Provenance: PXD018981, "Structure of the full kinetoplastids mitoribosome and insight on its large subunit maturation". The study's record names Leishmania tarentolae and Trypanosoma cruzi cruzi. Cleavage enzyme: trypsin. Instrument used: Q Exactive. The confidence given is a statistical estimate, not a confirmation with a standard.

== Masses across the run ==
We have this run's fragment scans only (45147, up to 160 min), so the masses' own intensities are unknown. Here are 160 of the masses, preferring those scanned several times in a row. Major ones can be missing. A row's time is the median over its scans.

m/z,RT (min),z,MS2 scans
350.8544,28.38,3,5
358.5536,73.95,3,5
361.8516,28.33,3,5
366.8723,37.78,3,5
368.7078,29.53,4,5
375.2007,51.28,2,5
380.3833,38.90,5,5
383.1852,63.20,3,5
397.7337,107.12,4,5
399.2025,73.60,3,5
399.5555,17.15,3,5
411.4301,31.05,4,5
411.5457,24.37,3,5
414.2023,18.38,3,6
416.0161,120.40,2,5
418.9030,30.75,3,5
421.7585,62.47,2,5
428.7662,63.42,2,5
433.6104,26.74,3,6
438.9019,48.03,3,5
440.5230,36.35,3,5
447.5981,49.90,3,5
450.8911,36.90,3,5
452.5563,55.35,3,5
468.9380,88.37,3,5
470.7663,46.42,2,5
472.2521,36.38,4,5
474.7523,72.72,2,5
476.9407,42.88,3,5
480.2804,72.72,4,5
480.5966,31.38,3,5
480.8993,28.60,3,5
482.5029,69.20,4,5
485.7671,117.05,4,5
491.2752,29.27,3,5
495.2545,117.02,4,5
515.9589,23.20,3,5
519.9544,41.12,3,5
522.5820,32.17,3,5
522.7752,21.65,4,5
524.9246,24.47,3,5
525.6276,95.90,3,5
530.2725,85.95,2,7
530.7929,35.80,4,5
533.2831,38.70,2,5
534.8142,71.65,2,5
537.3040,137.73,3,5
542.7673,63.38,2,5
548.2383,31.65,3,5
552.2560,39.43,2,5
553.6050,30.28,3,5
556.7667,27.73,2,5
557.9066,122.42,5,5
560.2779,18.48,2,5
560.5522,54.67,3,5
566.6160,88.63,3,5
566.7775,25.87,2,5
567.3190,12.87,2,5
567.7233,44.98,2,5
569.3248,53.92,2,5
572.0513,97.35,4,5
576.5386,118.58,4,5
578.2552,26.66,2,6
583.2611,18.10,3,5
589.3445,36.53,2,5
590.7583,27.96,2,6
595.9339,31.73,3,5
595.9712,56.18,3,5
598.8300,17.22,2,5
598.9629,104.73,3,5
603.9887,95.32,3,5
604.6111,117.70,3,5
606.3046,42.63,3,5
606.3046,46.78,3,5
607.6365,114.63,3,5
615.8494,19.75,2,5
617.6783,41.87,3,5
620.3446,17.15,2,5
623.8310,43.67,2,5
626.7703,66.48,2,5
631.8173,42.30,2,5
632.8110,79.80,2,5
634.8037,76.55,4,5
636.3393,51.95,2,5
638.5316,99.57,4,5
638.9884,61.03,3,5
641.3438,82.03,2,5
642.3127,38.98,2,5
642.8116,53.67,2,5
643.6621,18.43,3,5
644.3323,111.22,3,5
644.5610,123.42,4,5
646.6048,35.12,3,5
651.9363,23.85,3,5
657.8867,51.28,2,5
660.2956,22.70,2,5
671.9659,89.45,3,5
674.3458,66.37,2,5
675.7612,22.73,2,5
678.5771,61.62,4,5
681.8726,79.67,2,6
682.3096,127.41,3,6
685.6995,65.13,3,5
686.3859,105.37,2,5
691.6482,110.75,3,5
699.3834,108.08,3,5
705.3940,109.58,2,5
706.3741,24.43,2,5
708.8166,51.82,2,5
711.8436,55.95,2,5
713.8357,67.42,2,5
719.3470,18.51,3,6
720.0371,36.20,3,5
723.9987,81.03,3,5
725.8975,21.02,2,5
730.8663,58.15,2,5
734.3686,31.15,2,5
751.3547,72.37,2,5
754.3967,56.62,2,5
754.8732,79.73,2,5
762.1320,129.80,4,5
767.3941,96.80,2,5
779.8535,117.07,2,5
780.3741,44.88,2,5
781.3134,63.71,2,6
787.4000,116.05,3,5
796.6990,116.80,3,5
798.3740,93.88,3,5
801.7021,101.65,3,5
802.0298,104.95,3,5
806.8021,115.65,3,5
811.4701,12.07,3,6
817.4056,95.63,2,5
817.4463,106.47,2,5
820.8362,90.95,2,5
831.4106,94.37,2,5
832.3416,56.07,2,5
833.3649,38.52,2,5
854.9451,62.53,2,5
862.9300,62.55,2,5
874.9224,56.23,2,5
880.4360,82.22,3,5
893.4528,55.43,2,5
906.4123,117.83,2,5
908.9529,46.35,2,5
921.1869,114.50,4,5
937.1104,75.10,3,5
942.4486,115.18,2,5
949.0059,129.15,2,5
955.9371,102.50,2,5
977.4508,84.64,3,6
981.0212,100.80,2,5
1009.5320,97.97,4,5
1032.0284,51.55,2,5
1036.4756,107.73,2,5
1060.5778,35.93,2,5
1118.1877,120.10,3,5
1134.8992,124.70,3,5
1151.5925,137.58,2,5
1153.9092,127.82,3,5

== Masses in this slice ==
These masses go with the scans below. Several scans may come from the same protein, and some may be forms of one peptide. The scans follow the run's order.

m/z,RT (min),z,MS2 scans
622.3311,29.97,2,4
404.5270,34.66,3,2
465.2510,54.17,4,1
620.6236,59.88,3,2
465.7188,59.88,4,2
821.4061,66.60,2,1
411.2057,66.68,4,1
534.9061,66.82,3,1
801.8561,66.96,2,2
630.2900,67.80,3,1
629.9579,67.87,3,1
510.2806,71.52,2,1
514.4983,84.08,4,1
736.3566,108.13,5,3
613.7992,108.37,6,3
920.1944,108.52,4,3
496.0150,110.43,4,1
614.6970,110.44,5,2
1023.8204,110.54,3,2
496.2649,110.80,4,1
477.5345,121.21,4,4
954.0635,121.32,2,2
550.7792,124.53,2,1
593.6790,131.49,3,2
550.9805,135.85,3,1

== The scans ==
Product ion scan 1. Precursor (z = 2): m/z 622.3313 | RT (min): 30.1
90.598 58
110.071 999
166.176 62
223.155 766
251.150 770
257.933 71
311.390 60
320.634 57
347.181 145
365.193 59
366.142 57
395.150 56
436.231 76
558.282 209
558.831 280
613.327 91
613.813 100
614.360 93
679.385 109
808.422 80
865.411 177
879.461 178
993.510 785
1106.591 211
Assignments:
- 110.071: immonium H
- 223.155: a2
- 251.150: b2
- 347.181: b3-H2O
- 365.193: b3
- 436.231: b4
- 613.327: p-H2O++
- 613.813: p-NH3++
- 679.385: y5
- 808.422: y6
- 879.461: y7
- 993.510: y8
- 1106.591: y9
Best hit: HLNAEYVNRK (prob. 99%)

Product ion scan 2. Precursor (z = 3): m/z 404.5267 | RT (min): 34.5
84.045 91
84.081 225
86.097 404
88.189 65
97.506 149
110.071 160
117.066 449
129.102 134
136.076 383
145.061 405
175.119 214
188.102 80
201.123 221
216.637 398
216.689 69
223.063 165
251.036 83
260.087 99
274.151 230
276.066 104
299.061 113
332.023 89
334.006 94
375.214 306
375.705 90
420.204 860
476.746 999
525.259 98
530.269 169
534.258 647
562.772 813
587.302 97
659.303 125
Assignments:
- 84.045: immonium E-H2O
- 86.097: immonium L/I
- 117.066: a2
- 136.076: immonium Y
- 145.061: b2
- 175.119: y1
- 216.637: y3++
- 260.087: b3
- 274.151: y4++
- 420.204: y6++
- 476.746: y7++
- 525.259: y8-H2O++
- 530.269: y4-NH3
- 534.258: y8++
- 562.772: y9++
Best hit: SGDIYEDRTR (prob. 99%)

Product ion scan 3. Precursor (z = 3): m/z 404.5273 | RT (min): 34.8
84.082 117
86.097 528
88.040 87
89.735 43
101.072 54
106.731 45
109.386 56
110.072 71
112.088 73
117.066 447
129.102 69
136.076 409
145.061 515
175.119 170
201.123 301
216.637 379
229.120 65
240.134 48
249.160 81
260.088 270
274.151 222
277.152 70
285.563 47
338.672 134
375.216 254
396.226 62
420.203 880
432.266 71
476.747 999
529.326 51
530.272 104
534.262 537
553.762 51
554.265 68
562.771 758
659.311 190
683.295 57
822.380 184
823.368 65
Same precursor as scan 2 and at about the same time. Shared peaks include that scan's b3, y1, y3++, y4++, y6++, y7++, y8++ and y9++.
Assignments:
- 86.097: immonium L/I
- 88.040: immonium D
- 112.088: immonium R-NH3
- 117.066: a2
- 136.076: immonium Y
- 145.061: b2
- 175.119: y1
- 201.123: internal-DI-CO
- 216.637: y3++
- 229.120: internal-DI
- 260.088: b3
- 274.151: y4++
- 338.672: y5++
- 420.203: y6++
- 432.266: y3
- 476.747: y7++
- 530.272: y4-NH3
- 534.262: y8++
- 553.762: y9-H2O++
- 554.265: y9-H2O++ isotope
- 562.771: y9++
- 659.311: y5-NH3
- 822.380: y6-NH3
Best hit: SGDIYEDRTR (prob. 99%)

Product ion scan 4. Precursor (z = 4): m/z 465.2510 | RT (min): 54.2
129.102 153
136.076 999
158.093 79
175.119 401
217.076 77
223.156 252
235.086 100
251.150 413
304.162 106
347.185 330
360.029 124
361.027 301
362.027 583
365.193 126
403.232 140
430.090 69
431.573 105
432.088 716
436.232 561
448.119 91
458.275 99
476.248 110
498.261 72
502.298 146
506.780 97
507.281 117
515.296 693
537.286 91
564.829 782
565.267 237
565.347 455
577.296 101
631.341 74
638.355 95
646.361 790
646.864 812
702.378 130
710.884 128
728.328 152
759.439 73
Assignments:
- 136.076: immonium Y
- 158.093: y1-NH3
- 175.119: y1
- 223.156: a2
- 251.150: b2
- 304.162: y2
- 347.185: b3-H2O
- 365.193: b3
- 403.232: y3
- 436.232: b4
- 458.275: y7++
- 502.298: y4
- 506.780: y8-NH3++
- 507.281: y8-NH3++ isotope
- 515.296: y8++
- 564.829: y9++
- 565.267: b5
- 631.341: y5
- 646.361: y10++
- 646.864: y10++ isotope
- 702.378: y11-NH3++
- 710.884: y11++
- 728.328: b6
- 759.439: y6
Best hit: HLNAEYVNRKEVVER picked at isotope +2 (prob. 99%)

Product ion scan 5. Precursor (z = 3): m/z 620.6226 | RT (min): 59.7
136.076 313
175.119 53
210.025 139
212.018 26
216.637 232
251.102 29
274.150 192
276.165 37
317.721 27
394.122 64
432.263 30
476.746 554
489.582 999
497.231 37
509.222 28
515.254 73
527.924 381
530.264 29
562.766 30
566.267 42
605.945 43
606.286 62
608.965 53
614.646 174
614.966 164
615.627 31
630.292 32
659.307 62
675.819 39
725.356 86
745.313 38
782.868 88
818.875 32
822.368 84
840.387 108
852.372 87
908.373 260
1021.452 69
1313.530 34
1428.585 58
Against scan 3, this peptide measures about 648.29 Da heavier. Shared peaks include that scan's y1, y3, y3++, y4++, y7++ and y9++. Moved by the same mass: scan 3's b3 to 908.373 (b8 here).
Assignments:
- 136.076: immonium Y
- 175.119: y1
- 216.637: y3++
- 251.102: a2
- 274.150: y4++
- 276.165: y2
- 394.122: b3
- 432.263: y3
- 476.746: y7++
- 489.582: y12+++
- 527.924: y13+++
- 530.264: y4-NH3
- 562.766: y9++
- 566.267: y14+++
- 606.286: y10++
- 659.307: y5-NH3
- 675.819: y11-NH3++
- 725.356: y12-NH3++
- 782.868: y13-NH3++
- 822.368: y6-NH3
- 840.387: y14-NH3++
- 908.373: b8
- 1021.452: b9
- 1428.585: b12
Best hit: YDDVRSGDIYEDRTR (prob. 99%)

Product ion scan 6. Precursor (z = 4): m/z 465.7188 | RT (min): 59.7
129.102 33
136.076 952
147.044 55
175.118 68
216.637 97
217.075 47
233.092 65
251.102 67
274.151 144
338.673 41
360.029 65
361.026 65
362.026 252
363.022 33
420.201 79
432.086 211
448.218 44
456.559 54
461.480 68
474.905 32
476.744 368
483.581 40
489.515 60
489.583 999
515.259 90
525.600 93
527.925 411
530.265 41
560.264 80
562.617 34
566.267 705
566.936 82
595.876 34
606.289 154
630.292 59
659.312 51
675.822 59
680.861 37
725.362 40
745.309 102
The same neutral mass as scan 5, at another charge and at about the same time. Recurring here: that scan's y1, y3++, y4++, y7++, y10++, y12+++, y13+++ and y14+++.
Assignments:
- 136.076: immonium Y
- 175.118: y1
- 216.637: y3++
- 251.102: a2
- 274.151: y4++
- 338.673: y5++
- 420.201: y6++
- 456.559: y11+++
- 476.744: y7++
- 489.583: y12+++
- 527.925: y13+++
- 530.265: y4-NH3
- 566.267: y14+++
- 606.289: y10++
- 659.312: y5-NH3
- 675.822: y11-NH3++
- 725.362: y12-NH3++
Best hit: YDDVRSGDIYEDRTR (prob. 99%)

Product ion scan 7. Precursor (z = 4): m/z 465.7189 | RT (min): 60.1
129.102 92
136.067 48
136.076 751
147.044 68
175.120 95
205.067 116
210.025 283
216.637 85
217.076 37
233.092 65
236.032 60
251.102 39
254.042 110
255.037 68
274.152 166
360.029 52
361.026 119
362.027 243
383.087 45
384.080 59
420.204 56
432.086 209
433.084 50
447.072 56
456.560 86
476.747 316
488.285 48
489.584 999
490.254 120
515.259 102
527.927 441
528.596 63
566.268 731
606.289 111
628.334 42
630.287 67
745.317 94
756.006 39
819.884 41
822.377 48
Same precursor as scan 6 and at about the same time. Shared peaks include that scan's y4++, y6++, y7++, y10++, y11+++, y12+++, y13+++ and y14+++.
Assignments:
- 136.076: immonium Y
- 175.120: y1
- 216.637: y3++
- 251.102: a2
- 274.152: y4++
- 420.204: y6++
- 456.560: y11+++
- 476.747: y7++
- 489.584: y12+++
- 527.927: y13+++
- 566.268: y14+++
- 606.289: y10++
- 822.377: y6-NH3
Best hit: YDDVRSGDIYEDRTR (prob. 99%)

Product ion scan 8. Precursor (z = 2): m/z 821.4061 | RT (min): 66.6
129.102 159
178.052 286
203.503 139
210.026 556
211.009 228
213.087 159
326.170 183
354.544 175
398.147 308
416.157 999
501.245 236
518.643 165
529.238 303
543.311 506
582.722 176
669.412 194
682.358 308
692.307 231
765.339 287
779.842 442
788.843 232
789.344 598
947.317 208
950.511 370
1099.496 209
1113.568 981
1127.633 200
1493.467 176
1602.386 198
Assignments:
- 129.102: y1-H2O
- 213.087: internal-PD
- 326.170: internal-PDI
- 398.147: b3-H2O
- 416.157: b3
- 501.245: a4
- 529.238: b4
- 543.311: y5
- 682.358: y12++
- 692.307: b5
- 950.511: y9
- 1099.496: b9
- 1113.568: y10
Best hit: YDHLYGVNHPDIAK (prob. 90%)

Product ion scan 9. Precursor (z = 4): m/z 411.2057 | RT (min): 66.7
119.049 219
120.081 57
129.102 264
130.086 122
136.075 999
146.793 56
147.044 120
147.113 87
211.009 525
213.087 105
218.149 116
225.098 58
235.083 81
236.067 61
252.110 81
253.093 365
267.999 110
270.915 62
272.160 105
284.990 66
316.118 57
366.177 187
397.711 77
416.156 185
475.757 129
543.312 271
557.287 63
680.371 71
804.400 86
Assignments:
- 129.102: y1-H2O
- 130.086: y1-NH3
- 136.075: immonium Y
- 147.113: y1
- 213.087: internal-PD
- 218.149: y2
- 225.098: internal-DH-CO
- 252.110: internal-NH
- 253.093: internal-DH
- 272.160: y5++
- 366.177: internal-DHL
- 397.711: y7++
- 416.156: b3
- 475.757: y9++
- 543.312: y5
- 557.287: y10++
- 680.371: y6
Best hit: YDHLYGVNHPDIAK (prob. 99%)

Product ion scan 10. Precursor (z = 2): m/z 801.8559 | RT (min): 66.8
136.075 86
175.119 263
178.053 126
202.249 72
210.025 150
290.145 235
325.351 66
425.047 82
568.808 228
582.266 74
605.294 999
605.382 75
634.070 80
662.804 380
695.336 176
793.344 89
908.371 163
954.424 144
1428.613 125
Assignments:
- 136.075: immonium Y
- 175.119: y1
- 290.145: y2
- 605.294: y10++
- 662.804: y11++
- 695.336: y5
- 793.344: b7
- 908.371: b8
- 954.424: y8
Best hit: YDDVRSGDIYEDR (prob. 99%)

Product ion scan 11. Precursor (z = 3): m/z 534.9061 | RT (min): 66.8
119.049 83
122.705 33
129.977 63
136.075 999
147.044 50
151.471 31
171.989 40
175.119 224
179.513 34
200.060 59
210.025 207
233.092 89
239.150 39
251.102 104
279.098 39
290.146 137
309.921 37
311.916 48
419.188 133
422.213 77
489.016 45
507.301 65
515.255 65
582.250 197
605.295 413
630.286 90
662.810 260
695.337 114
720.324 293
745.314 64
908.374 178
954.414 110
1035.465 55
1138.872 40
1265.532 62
The same neutral mass as scan 10, at another charge and at about the same time. Recurring here: scan 10's b8, y1, y2, y5, y8, y10++ and y11++.
Assignments:
- 136.075: immonium Y
- 175.119: y1
- 251.102: a2
- 279.098: b2
- 290.146: y2
- 419.188: y3
- 582.250: y4
- 605.295: y10++
- 662.810: y11++
- 695.337: y5
- 720.324: y12++
- 908.374: b8
- 954.414: y8
Best hit: YDDVRSGDIYEDR (prob. 99%)

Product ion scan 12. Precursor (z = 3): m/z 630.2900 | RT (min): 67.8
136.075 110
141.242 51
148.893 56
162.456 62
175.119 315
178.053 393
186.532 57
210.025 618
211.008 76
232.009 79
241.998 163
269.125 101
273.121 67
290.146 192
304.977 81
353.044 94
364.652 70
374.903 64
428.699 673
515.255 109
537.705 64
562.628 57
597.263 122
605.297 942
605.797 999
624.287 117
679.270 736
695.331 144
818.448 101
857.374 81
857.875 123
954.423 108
Assignments:
- 136.075: immonium Y
- 175.119: y1
- 269.125: b2-NH3
- 273.121: y2-NH3
- 290.146: y2
- 597.263: b10++
- 605.297: y10++
- 605.797: y10++ isotope
- 679.270: b5
- 695.331: y5
- 857.374: b14++
- 857.875: b14++ isotope
- 954.423: y8
Best hit: ERYDDVRSGDIYEDR picked at isotope +1 (prob. 90%)

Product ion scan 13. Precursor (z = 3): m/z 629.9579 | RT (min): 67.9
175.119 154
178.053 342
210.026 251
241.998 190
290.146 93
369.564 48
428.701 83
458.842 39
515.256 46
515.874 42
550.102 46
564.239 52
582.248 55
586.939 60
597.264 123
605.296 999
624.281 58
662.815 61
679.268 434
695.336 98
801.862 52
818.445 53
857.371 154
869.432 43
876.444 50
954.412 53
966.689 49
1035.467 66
Against scan 10, the neutral mass is about 285.15 Da heavier. Recurring here: scan 10's y1, y2, y5, y8, y10++ and y11++.
Assignments:
- 175.119: y1
- 290.146: y2
- 564.239: b4
- 582.248: y4
- 586.939: y14+++
- 597.264: b10++
- 605.296: y10++
- 624.281: p-NH3+++
- 662.815: y11++
- 679.268: b5
- 695.336: y5
- 801.862: y13++
- 857.371: b14++
- 954.412: y8
Best hit: ERYDDVRSGDIYEDR (prob. 90%)

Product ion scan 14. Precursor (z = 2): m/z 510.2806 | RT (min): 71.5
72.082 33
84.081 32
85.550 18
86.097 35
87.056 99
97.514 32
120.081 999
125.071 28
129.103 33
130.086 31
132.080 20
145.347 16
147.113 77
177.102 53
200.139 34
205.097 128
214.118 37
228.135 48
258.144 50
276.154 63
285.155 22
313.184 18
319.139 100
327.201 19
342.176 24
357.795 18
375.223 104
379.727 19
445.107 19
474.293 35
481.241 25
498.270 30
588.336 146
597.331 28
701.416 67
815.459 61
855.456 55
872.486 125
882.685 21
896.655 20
Assignments:
- 72.082: immonium V
- 84.081: immonium K-NH3
- 86.097: immonium L/I
- 87.056: immonium N
- 120.081: immonium F
- 129.103: y1-H2O
- 130.086: y1-NH3
- 147.113: y1
- 177.102: a2
- 200.139: internal-NI-CO
- 205.097: b2
- 214.118: internal-NV
- 228.135: internal-NI
- 258.144: y2-H2O
- 276.154: y2
- 285.155: internal-GNI
- 313.184: internal-NVV
- 319.139: b3
- 327.201: internal-INV
- 342.176: internal-NIN
- 375.223: y3
- 474.293: y4
- 588.336: y5
- 701.416: y6
- 815.459: y7
- 855.456: y8-NH3
- 872.486: y8
Best hit: FGNINVVEK (prob. 99%)

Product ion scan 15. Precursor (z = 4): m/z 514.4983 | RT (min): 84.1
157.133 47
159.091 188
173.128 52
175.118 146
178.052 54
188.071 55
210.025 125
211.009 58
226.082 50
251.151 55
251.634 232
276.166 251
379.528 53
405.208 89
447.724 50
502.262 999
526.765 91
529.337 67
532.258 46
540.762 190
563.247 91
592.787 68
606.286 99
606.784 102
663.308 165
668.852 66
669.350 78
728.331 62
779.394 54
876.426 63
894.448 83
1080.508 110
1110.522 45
Assignments:
- 159.091: immonium W
- 173.128: a2
- 175.118: y1
- 251.151: internal-LH
- 251.634: y4++
- 276.166: y2
- 405.208: y3
- 447.724: b8++
- 502.262: y4
- 540.762: b9++
- 606.286: b10++
- 606.784: b10++ isotope
- 663.308: b11++
- 876.426: b8-H2O
- 894.448: b8
- 1080.508: b9
Best hit: SLHDRSPTWMNEVPETR (prob. 99%)

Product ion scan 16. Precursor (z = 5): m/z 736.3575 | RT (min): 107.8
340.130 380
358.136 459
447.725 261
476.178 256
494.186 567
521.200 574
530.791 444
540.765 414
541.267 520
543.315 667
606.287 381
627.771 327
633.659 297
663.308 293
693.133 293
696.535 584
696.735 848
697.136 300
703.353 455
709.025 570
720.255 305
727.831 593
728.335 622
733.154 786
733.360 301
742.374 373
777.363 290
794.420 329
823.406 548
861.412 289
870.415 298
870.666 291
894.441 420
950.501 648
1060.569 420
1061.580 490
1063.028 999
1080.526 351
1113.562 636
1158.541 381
Relative to scan 15, the neutral mass is about 1622.79 Da heavier. Recurring here: that scan's b8, b8++, b9, b9++, b10++ and b11++. Moved by the same mass, divided by the ion's charge: that scan's y4++ to 1063.028 (y18++ here).
Assignments:
- 447.725: b8++
- 540.765: b9++
- 541.267: b9++ isotope
- 543.315: y5
- 606.287: b10++
- 633.659: y16+++
- 663.308: b11++
- 709.025: y18+++
- 727.831: b12++
- 728.335: b12++ isotope
- 777.363: b13++
- 794.420: y7
- 894.441: b8
- 950.501: y9
- 1063.028: y18++
- 1080.526: b9
- 1113.562: y10
Best hit: SLHDRSPTWMNEVPETRYDHLYGVNHPDIAK (prob. 90%)

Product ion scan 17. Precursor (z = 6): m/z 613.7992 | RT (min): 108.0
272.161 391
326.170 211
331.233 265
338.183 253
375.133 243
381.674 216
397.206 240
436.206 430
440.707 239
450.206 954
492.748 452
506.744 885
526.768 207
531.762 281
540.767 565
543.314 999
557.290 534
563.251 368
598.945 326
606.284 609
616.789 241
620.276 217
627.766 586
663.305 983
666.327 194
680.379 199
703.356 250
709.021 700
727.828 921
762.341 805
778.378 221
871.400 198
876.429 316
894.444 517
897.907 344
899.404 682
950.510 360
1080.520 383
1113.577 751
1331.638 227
The same neutral mass as scan 16, in a different charge state and at about the same time. Shared peaks include scan 16's b9++, b10++, b11++, b12++, y5, y9, y10 and y18+++.
Assignments:
- 272.161: y5++
- 326.170: internal-EVP
- 331.233: y3
- 338.183: b3
- 375.133: internal-MNE
- 397.206: b7++
- 531.762: b9-H2O++
- 540.767: b9++
- 543.314: y5
- 557.290: y10++
- 606.284: b10++
- 663.305: b11++
- 680.379: y6
- 709.021: y18+++
- 727.828: b12++
- 762.341: internal-PETRYD
- 876.429: b8-H2O
- 894.444: b8
- 950.510: y9
- 1080.520: b9
- 1113.577: y10
Best hit: SLHDRSPTWMNEVPETRYDHLYGVNHPDIAK (prob. 90%)

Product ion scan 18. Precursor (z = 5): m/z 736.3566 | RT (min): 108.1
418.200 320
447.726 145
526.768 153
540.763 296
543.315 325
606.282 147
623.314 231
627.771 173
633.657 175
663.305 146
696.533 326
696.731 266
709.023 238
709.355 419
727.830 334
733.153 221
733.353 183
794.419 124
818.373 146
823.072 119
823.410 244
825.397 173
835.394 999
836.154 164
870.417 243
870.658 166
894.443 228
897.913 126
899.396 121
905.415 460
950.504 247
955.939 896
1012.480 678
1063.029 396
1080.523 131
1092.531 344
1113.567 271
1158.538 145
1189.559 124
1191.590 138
The same precursor as scan 16 and at about the same time. Shared peaks include that scan's b12++, y5, y7, y9, y10, y16+++, y18++ and y18+++.
Assignments:
- 447.726: b8++
- 540.763: b9++
- 543.315: y5
- 606.282: b10++
- 633.657: y16+++
- 663.305: b11++
- 709.023: y18+++
- 709.355: y18+++ isotope
- 727.830: b12++
- 794.419: y7
- 823.072: y21+++
- 823.410: y21+++ isotope
- 894.443: b8
- 950.504: y9
- 1063.029: y18++
- 1080.523: b9
- 1113.567: y10
Best hit: SLHDRSPTWMNEVPETRYDHLYGVNHPDIAK (prob. 90%)

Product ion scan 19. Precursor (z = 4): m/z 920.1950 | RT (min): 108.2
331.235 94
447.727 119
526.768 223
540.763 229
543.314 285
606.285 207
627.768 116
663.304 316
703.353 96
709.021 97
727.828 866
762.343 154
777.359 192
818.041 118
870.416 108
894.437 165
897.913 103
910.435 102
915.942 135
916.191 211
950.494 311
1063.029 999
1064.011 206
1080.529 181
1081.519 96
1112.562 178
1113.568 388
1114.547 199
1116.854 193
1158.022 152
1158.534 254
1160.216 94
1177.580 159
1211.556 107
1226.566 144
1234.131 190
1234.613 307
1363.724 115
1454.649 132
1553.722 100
Same neutral mass as scan 16, in a different charge state and at about the same time. The peaks in common include scan 16's b11++, b12++, b13++, y5, y9, y10, y18++ and y18+++.
Assignments:
- 331.235: y3
- 447.727: b8++
- 540.763: b9++
- 543.314: y5
- 606.285: b10++
- 663.304: b11++
- 709.021: y18+++
- 727.828: b12++
- 762.343: internal-PETRYD
- 777.359: b13++
- 818.041: b20+++
- 894.437: b8
- 915.942: p-NH3++++
- 916.191: p-NH3++++ isotope
- 950.494: y9
- 1063.029: y18++
- 1080.529: b9
- 1112.562: y19++
- 1113.568: y10
- 1158.022: b19++
- 1211.556: b10
- 1226.566: b20++
- 1363.724: y12
- 1454.649: b12
- 1553.722: b13
Best hit: SLHDRSPTWMNEVPETRYDHLYGVNHPDIAK (prob. 90%)

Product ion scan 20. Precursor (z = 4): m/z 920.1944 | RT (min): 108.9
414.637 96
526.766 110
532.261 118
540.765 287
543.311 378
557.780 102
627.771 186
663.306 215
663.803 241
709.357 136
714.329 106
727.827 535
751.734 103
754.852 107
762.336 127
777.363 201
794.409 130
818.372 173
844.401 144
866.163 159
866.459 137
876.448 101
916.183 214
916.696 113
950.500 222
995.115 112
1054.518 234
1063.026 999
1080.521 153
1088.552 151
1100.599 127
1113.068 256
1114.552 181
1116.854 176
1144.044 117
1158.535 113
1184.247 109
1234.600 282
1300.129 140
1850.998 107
Same neutral mass as scan 18, in a different charge state. The peaks in common include scan 18's b9, b9++, b11++, b12++, y5, y7, y9 and y18++.
Assignments:
- 540.765: b9++
- 543.311: y5
- 663.306: b11++
- 663.803: b11++ isotope
- 727.827: b12++
- 762.336: internal-PETRYD
- 777.363: b13++
- 794.409: y7
- 950.500: y9
- 1054.518: y18-NH3++
- 1063.026: y18++
- 1080.521: b9
Best hit: SLHDRSPTWMNEVPETRYDHLYGVNHPDIAK (prob. 60%) or another sequence or form (prob. 40%)

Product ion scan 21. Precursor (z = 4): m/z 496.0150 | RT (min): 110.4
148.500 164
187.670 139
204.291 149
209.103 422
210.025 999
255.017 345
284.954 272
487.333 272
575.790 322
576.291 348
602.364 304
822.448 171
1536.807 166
Assignments:
- 209.103: b2
- 487.333: y4
- 575.790: b10++
- 576.291: b10++ isotope
- 602.364: y5
Best hit: AHLSRPLMDEVEDALRK picked at isotope +1 (prob. 90%)

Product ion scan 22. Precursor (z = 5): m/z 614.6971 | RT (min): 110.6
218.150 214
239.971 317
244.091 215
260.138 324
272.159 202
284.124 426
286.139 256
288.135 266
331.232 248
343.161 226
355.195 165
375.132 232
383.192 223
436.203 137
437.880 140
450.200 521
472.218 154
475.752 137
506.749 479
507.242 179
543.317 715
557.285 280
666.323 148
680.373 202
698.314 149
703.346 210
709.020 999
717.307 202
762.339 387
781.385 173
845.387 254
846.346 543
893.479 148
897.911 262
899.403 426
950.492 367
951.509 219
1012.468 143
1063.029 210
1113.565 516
Relative to scan 18, this peptide measures about 608.30 Da lighter. The peaks in common include that scan's y5, y9, y10, y18++ and y18+++. Shifted by that mass: that scan's b8 to 286.139 (b3 here), b9 to 472.218 (b4 here).
Assignments:
- 218.150: y2
- 244.091: internal-NE
- 260.138: internal-TW-CO
- 272.159: y5++
- 286.139: b3
- 288.135: internal-TW
- 331.232: y3
- 343.161: internal-NEV
- 375.132: internal-MNE
- 472.218: b4
- 475.752: y9++
- 543.317: y5
- 557.285: y10++
- 680.373: y6
- 709.020: y18+++
- 717.307: b6
- 762.339: internal-PETRYD
- 846.346: b7
- 893.479: y8
- 950.492: y9
- 1063.029: y18++
- 1113.565: y10
Best hit: SPTWMNEVPETRYDHLYGVNHPDIAK (prob. 90%)

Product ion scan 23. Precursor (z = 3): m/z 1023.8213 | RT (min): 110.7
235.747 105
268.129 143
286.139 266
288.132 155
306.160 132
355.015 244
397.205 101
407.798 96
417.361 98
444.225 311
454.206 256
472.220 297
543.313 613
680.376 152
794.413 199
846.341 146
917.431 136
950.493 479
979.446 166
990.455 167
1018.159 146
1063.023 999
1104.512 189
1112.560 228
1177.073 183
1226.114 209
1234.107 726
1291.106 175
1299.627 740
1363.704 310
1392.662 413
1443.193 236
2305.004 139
The same neutral mass as scan 22, in a different charge state and at about the same time. Shared peaks include scan 22's b3, b4, b7, y5, y6, y9 and y18++.
Assignments:
- 268.129: b3-H2O
- 286.139: b3
- 288.132: internal-TW
- 397.205: internal-PDIA
- 444.225: a4
- 454.206: b4-H2O
- 472.220: b4
- 543.313: y5
- 680.376: y6
- 794.413: y7
- 846.341: b7
- 950.493: y9
- 1018.159: p-NH3+++
- 1063.023: y18++
- 1112.560: y19++
- 1177.073: y20++
- 1234.107: y21++
- 1291.106: y22-NH3++
- 1299.627: y22++
- 1363.704: y12
- 1392.662: y23++
- 1443.193: y24++
Best hit: SPTWMNEVPETRYDHLYGVNHPDIAK (prob. 90%)

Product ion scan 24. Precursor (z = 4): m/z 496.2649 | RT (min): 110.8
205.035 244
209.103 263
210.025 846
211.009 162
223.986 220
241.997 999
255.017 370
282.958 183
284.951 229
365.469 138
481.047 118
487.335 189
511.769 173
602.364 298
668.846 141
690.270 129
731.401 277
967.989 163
Assignments:
- 209.103: b2
- 487.335: y4
- 602.364: y5
- 731.401: y6
Best hit: AHLSRPLMDEVEDALRK picked at isotope +2 (prob. 90%)

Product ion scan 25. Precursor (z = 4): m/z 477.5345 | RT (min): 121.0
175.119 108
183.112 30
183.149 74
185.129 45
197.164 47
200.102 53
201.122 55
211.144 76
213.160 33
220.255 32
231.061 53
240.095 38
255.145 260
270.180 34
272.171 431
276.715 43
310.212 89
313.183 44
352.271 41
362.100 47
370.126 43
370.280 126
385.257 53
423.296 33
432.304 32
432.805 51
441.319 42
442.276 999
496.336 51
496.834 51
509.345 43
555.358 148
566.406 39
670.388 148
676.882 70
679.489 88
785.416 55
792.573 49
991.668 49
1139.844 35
Assignments:
- 175.119: y1
- 183.149: internal-IP-CO
- 185.129: internal-LA
- 200.102: internal-AQ
- 211.144: internal-IP
- 213.160: internal-LV
- 231.061: internal-DD
- 255.145: y2-NH3
- 272.171: y2
- 310.212: internal-PLV
- 352.271: b3-H2O
- 362.100: internal-MDD
- 370.280: b3
- 385.257: y3
- 423.296: b8-H2O++
- 432.304: b8++
- 442.276: y4
- 496.336: b9++
- 496.834: b9++ isotope
- 555.358: y5
- 670.388: y6
- 676.882: b12++
- 679.489: b6
- 785.416: y7
- 792.573: b7
- 991.668: b9
Best hit: KKIPLVLAQMDDLGIPR (prob. 99%)

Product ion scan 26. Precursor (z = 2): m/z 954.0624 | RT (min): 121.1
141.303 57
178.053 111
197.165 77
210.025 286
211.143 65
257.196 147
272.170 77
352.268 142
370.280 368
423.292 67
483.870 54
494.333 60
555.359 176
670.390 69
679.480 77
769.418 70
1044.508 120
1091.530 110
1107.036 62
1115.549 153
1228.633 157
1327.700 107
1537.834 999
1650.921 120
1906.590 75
Same neutral mass as scan 25, in a different charge state and at about the same time. Recurring here: scan 25's b3, b6, y2, y5 and y6.
Assignments:
- 211.143: internal-IP
- 257.196: b2
- 272.170: y2
- 352.268: b3-H2O
- 370.280: b3
- 423.292: internal-IPLV
- 494.333: internal-PLVLA
- 555.359: y5
- 670.390: y6
- 679.480: b6
- 769.418: y14++
- 1044.508: y9
- 1115.549: y10
- 1228.633: y11
- 1327.700: y12
- 1537.834: y14
- 1650.921: y15
Best hit: KKIPLVLAQMDDLGIPR (prob. 99%)

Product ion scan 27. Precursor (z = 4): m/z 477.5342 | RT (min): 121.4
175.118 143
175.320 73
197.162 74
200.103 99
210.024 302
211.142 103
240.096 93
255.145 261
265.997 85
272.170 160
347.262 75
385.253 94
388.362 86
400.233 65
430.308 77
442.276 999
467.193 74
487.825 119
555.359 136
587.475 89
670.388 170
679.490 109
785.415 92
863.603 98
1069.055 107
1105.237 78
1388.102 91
Same precursor as scan 25 and at about the same time. Recurring here: that scan's b6, y1, y2, y3, y4, y5, y6 and y7.
Assignments:
- 175.118: y1
- 200.103: internal-AQ
- 211.142: internal-IP
- 255.145: y2-NH3
- 272.170: y2
- 385.253: y3
- 442.276: y4
- 487.825: b9-NH3++
- 555.359: y5
- 670.388: y6
- 679.490: b6
- 785.415: y7
- 863.603: b8
Best hit: KKIPLVLAQMDDLGIPR (prob. 99%)

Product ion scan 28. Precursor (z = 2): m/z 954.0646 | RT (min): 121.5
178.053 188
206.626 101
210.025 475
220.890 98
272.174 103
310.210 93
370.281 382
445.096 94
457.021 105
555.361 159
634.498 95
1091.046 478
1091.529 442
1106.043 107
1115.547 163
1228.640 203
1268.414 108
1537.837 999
The same precursor as scan 26 and at about the same time. Recurring here: scan 26's b3, y2, y5, y10, y11 and y14.
Assignments:
- 272.174: y2
- 310.210: internal-PLV
- 370.281: b3
- 555.361: y5
- 1115.547: y10
- 1228.640: y11
- 1537.837: y14
Best hit: KKIPLVLAQMDDLGIPR (prob. 90%)

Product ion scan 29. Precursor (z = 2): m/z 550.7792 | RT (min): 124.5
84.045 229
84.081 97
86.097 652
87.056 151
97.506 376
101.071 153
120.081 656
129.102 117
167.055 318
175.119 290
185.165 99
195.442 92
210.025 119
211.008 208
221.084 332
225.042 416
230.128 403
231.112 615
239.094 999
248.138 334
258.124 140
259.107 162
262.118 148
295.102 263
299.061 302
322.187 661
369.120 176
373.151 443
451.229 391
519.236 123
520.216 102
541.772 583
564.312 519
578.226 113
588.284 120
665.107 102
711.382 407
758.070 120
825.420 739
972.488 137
Assignments:
- 84.045: immonium E-H2O
- 86.097: immonium L/I
- 87.056: immonium N
- 101.071: a1
- 120.081: immonium F
- 175.119: y1
- 248.138: a2
- 258.124: b2-H2O
- 259.107: b2-NH3
- 262.118: internal-FN
- 322.187: y2
- 373.151: b3-NH3
- 451.229: y3
- 519.236: b4-H2O
- 520.216: b4-NH3
- 541.772: p-H2O++
- 564.312: y4
- 711.382: y5
- 825.420: y6
- 972.488: y7
Best hit: QFNFIEFR (prob. 99%)

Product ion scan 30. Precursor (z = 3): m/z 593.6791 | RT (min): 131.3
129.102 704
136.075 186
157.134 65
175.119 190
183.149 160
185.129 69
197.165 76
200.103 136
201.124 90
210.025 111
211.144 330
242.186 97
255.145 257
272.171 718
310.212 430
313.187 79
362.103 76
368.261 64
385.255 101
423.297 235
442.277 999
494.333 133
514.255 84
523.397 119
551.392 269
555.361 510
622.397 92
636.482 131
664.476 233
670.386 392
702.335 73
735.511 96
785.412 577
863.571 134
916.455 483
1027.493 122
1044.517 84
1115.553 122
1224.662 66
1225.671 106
Relative to scan 27, this peptide measures about 128.09 Da lighter. Recurring here: that scan's y1, y2, y3, y4, y5, y6 and y7. Shifted by that mass: that scan's b6 to 551.392 (b5 here), b8 to 735.511 (b7 here).
Assignments:
- 157.134: internal-LA-CO
- 175.119: y1
- 183.149: internal-IP-CO
- 185.129: internal-LA
- 200.103: internal-AQ
- 211.144: internal-IP
- 242.186: b2
- 255.145: y2-NH3
- 272.171: y2
- 310.212: internal-PLV
- 313.187: internal-LAQ
- 362.103: internal-MDD
- 368.261: b7++
- 385.255: y3
- 423.297: internal-IPLV
- 442.277: y4
- 494.333: internal-PLVLA
- 523.397: a5
- 551.392: b5
- 555.361: y5
- 636.482: a6
- 664.476: b6
- 670.386: y6
- 735.511: b7
- 785.412: y7
- 863.571: b8
- 916.455: y8
- 1027.493: y9-NH3
- 1044.517: y9
- 1115.553: y10
- 1224.662: b11
Best hit: KIPLVLAQMDDLGIPR (prob. 99%)

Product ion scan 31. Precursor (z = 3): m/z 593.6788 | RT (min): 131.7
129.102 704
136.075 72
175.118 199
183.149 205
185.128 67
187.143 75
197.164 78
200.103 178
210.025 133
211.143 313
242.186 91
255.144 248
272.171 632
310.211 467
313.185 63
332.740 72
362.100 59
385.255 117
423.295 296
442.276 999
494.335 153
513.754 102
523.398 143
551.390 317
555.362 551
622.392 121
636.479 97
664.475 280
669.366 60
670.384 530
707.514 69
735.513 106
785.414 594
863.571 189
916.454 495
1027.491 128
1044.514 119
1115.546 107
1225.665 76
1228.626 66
Same precursor as scan 30 and at about the same time. Recurring here: scan 30's y3, y4, y5, y6, y7, y8, y9 and y10.
Assignments:
- 175.118: y1
- 183.149: internal-IP-CO
- 185.128: internal-LA
- 200.103: internal-AQ
- 211.143: internal-IP
- 242.186: b2
- 255.144: y2-NH3
- 272.171: y2
- 310.211: internal-PLV
- 313.185: internal-LAQ
- 332.740: b6++
- 362.100: internal-MDD
- 385.255: y3
- 423.295: internal-IPLV
- 442.276: y4
- 494.335: internal-PLVLA
- 513.754: y9-H2O++
- 523.398: a5
- 551.390: b5
- 555.362: y5
- 622.392: internal-PLVLAQ
- 636.479: a6
- 664.475: b6
- 670.384: y6
- 707.514: a7
- 735.513: b7
- 785.414: y7
- 863.571: b8
- 916.454: y8
- 1027.491: y9-NH3
- 1044.514: y9
- 1115.546: y10
- 1228.626: y11
Best hit: KIPLVLAQMDDLGIPR (prob. 99%)

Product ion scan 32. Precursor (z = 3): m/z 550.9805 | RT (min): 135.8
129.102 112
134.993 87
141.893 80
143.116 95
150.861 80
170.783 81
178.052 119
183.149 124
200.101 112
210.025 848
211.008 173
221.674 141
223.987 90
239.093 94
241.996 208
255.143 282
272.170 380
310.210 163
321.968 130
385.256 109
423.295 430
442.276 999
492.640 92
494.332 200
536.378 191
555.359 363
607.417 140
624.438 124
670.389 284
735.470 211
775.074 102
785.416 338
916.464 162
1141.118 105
Relative to scan 31, the neutral mass is about 128.09 Da lighter. Recurring here: scan 31's y2, y3, y4, y5, y6, y7 and y8. Moved by the same mass: scan 31's b5 to 423.295 (b4 here), b6 to 536.378 (b5 here), b7 to 607.417 (b6 here), b8 to 735.470 (b7 here).
Assignments:
- 183.149: a2
- 200.101: internal-AQ
- 255.143: y2-NH3
- 272.170: y2
- 310.210: internal-PLV
- 385.256: y3
- 423.295: b4
- 442.276: y4
- 494.332: internal-PLVLA
- 536.378: b5
- 555.359: y5
- 607.417: b6
- 670.389: y6
- 735.470: b7
- 785.416: y7
- 916.464: y8
Best hit: IPLVLAQMDDLGIPR (prob. 99%)

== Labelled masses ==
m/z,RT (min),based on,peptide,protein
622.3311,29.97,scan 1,HLNAEYVNRK,Uncharacterized protein (A0A7J6Y4Y3)
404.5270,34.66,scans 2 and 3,SGDIYEDRTR,Uncharacterized protein (A0A7J6Y4Y3)
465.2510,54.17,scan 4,HLNAEYVNRKEVVER picked at isotope +2,Uncharacterized protein (A0A7J6Y4Y3)
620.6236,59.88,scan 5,YDDVRSGDIYEDRTR,Uncharacterized protein (A0A7J6Y4Y3)
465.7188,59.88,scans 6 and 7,YDDVRSGDIYEDRTR,Uncharacterized protein (A0A7J6Y4Y3)
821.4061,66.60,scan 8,YDHLYGVNHPDIAK,Uncharacterized protein (A0A7J6Y4Y3)
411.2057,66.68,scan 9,YDHLYGVNHPDIAK,Uncharacterized protein (A0A7J6Y4Y3)
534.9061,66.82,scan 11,YDDVRSGDIYEDR,Uncharacterized protein (A0A7J6Y4Y3)
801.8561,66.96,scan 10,YDDVRSGDIYEDR,Uncharacterized protein (A0A7J6Y4Y3)
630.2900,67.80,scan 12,ERYDDVRSGDIYEDR picked at isotope +1,Uncharacterized protein (A0A7J6Y4Y3)
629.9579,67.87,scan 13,ERYDDVRSGDIYEDR,Uncharacterized protein (A0A7J6Y4Y3)
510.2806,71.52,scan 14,FGNINVVEK,Uncharacterized protein (A0A7J6Y4Y3)
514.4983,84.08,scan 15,SLHDRSPTWMNEVPETR,Uncharacterized protein (A0A7J6Y4Y3)
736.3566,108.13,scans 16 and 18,SLHDRSPTWMNEVPETRYDHLYGVNHPDIAK,Uncharacterized protein (A0A7J6Y4Y3)
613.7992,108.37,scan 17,SLHDRSPTWMNEVPETRYDHLYGVNHPDIAK,Uncharacterized protein (A0A7J6Y4Y3)
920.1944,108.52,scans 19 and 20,SLHDRSPTWMNEVPETRYDHLYGVNHPDIAK,Uncharacterized protein (A0A7J6Y4Y3)
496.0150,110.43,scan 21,AHLSRPLMDEVEDALRK picked at isotope +1,Uncharacterized protein (A0A7J6Y4Y3)
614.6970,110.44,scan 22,SPTWMNEVPETRYDHLYGVNHPDIAK,Uncharacterized protein (A0A7J6Y4Y3)
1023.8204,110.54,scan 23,SPTWMNEVPETRYDHLYGVNHPDIAK,Uncharacterized protein (A0A7J6Y4Y3)
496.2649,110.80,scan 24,AHLSRPLMDEVEDALRK picked at isotope +2,Uncharacterized protein (A0A7J6Y4Y3)
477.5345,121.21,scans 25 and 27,KKIPLVLAQMDDLGIPR,Uncharacterized protein (A0A7J6Y4Y3)
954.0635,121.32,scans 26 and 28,KKIPLVLAQMDDLGIPR,Uncharacterized protein (A0A7J6Y4Y3)
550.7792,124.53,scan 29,QFNFIEFR,Uncharacterized protein (A0A7J6Y4Y3)
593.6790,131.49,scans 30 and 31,KIPLVLAQMDDLGIPR,Uncharacterized protein (A0A7J6Y4Y3)
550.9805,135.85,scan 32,IPLVLAQMDDLGIPR,Uncharacterized protein (A0A7J6Y4Y3)

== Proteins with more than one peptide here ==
- Scans 1, 2, 3, 4, 5, 6, 7, 8, 9, 10, 11, 12, 13, 14, 15, 16, 17, 18, 19, 21, 22, 23, 24, 25, 26, 27, 28, 29, 30, 31 and 32: 16 peptides of Uncharacterized protein (ECC02_005518, A0A7J6Y4Y3, Trypanosoma cruzi). These scans cover residues 341-383, 400-407, 473-520 and 526-540 of its 581 residues. Scan 20 may belong here too.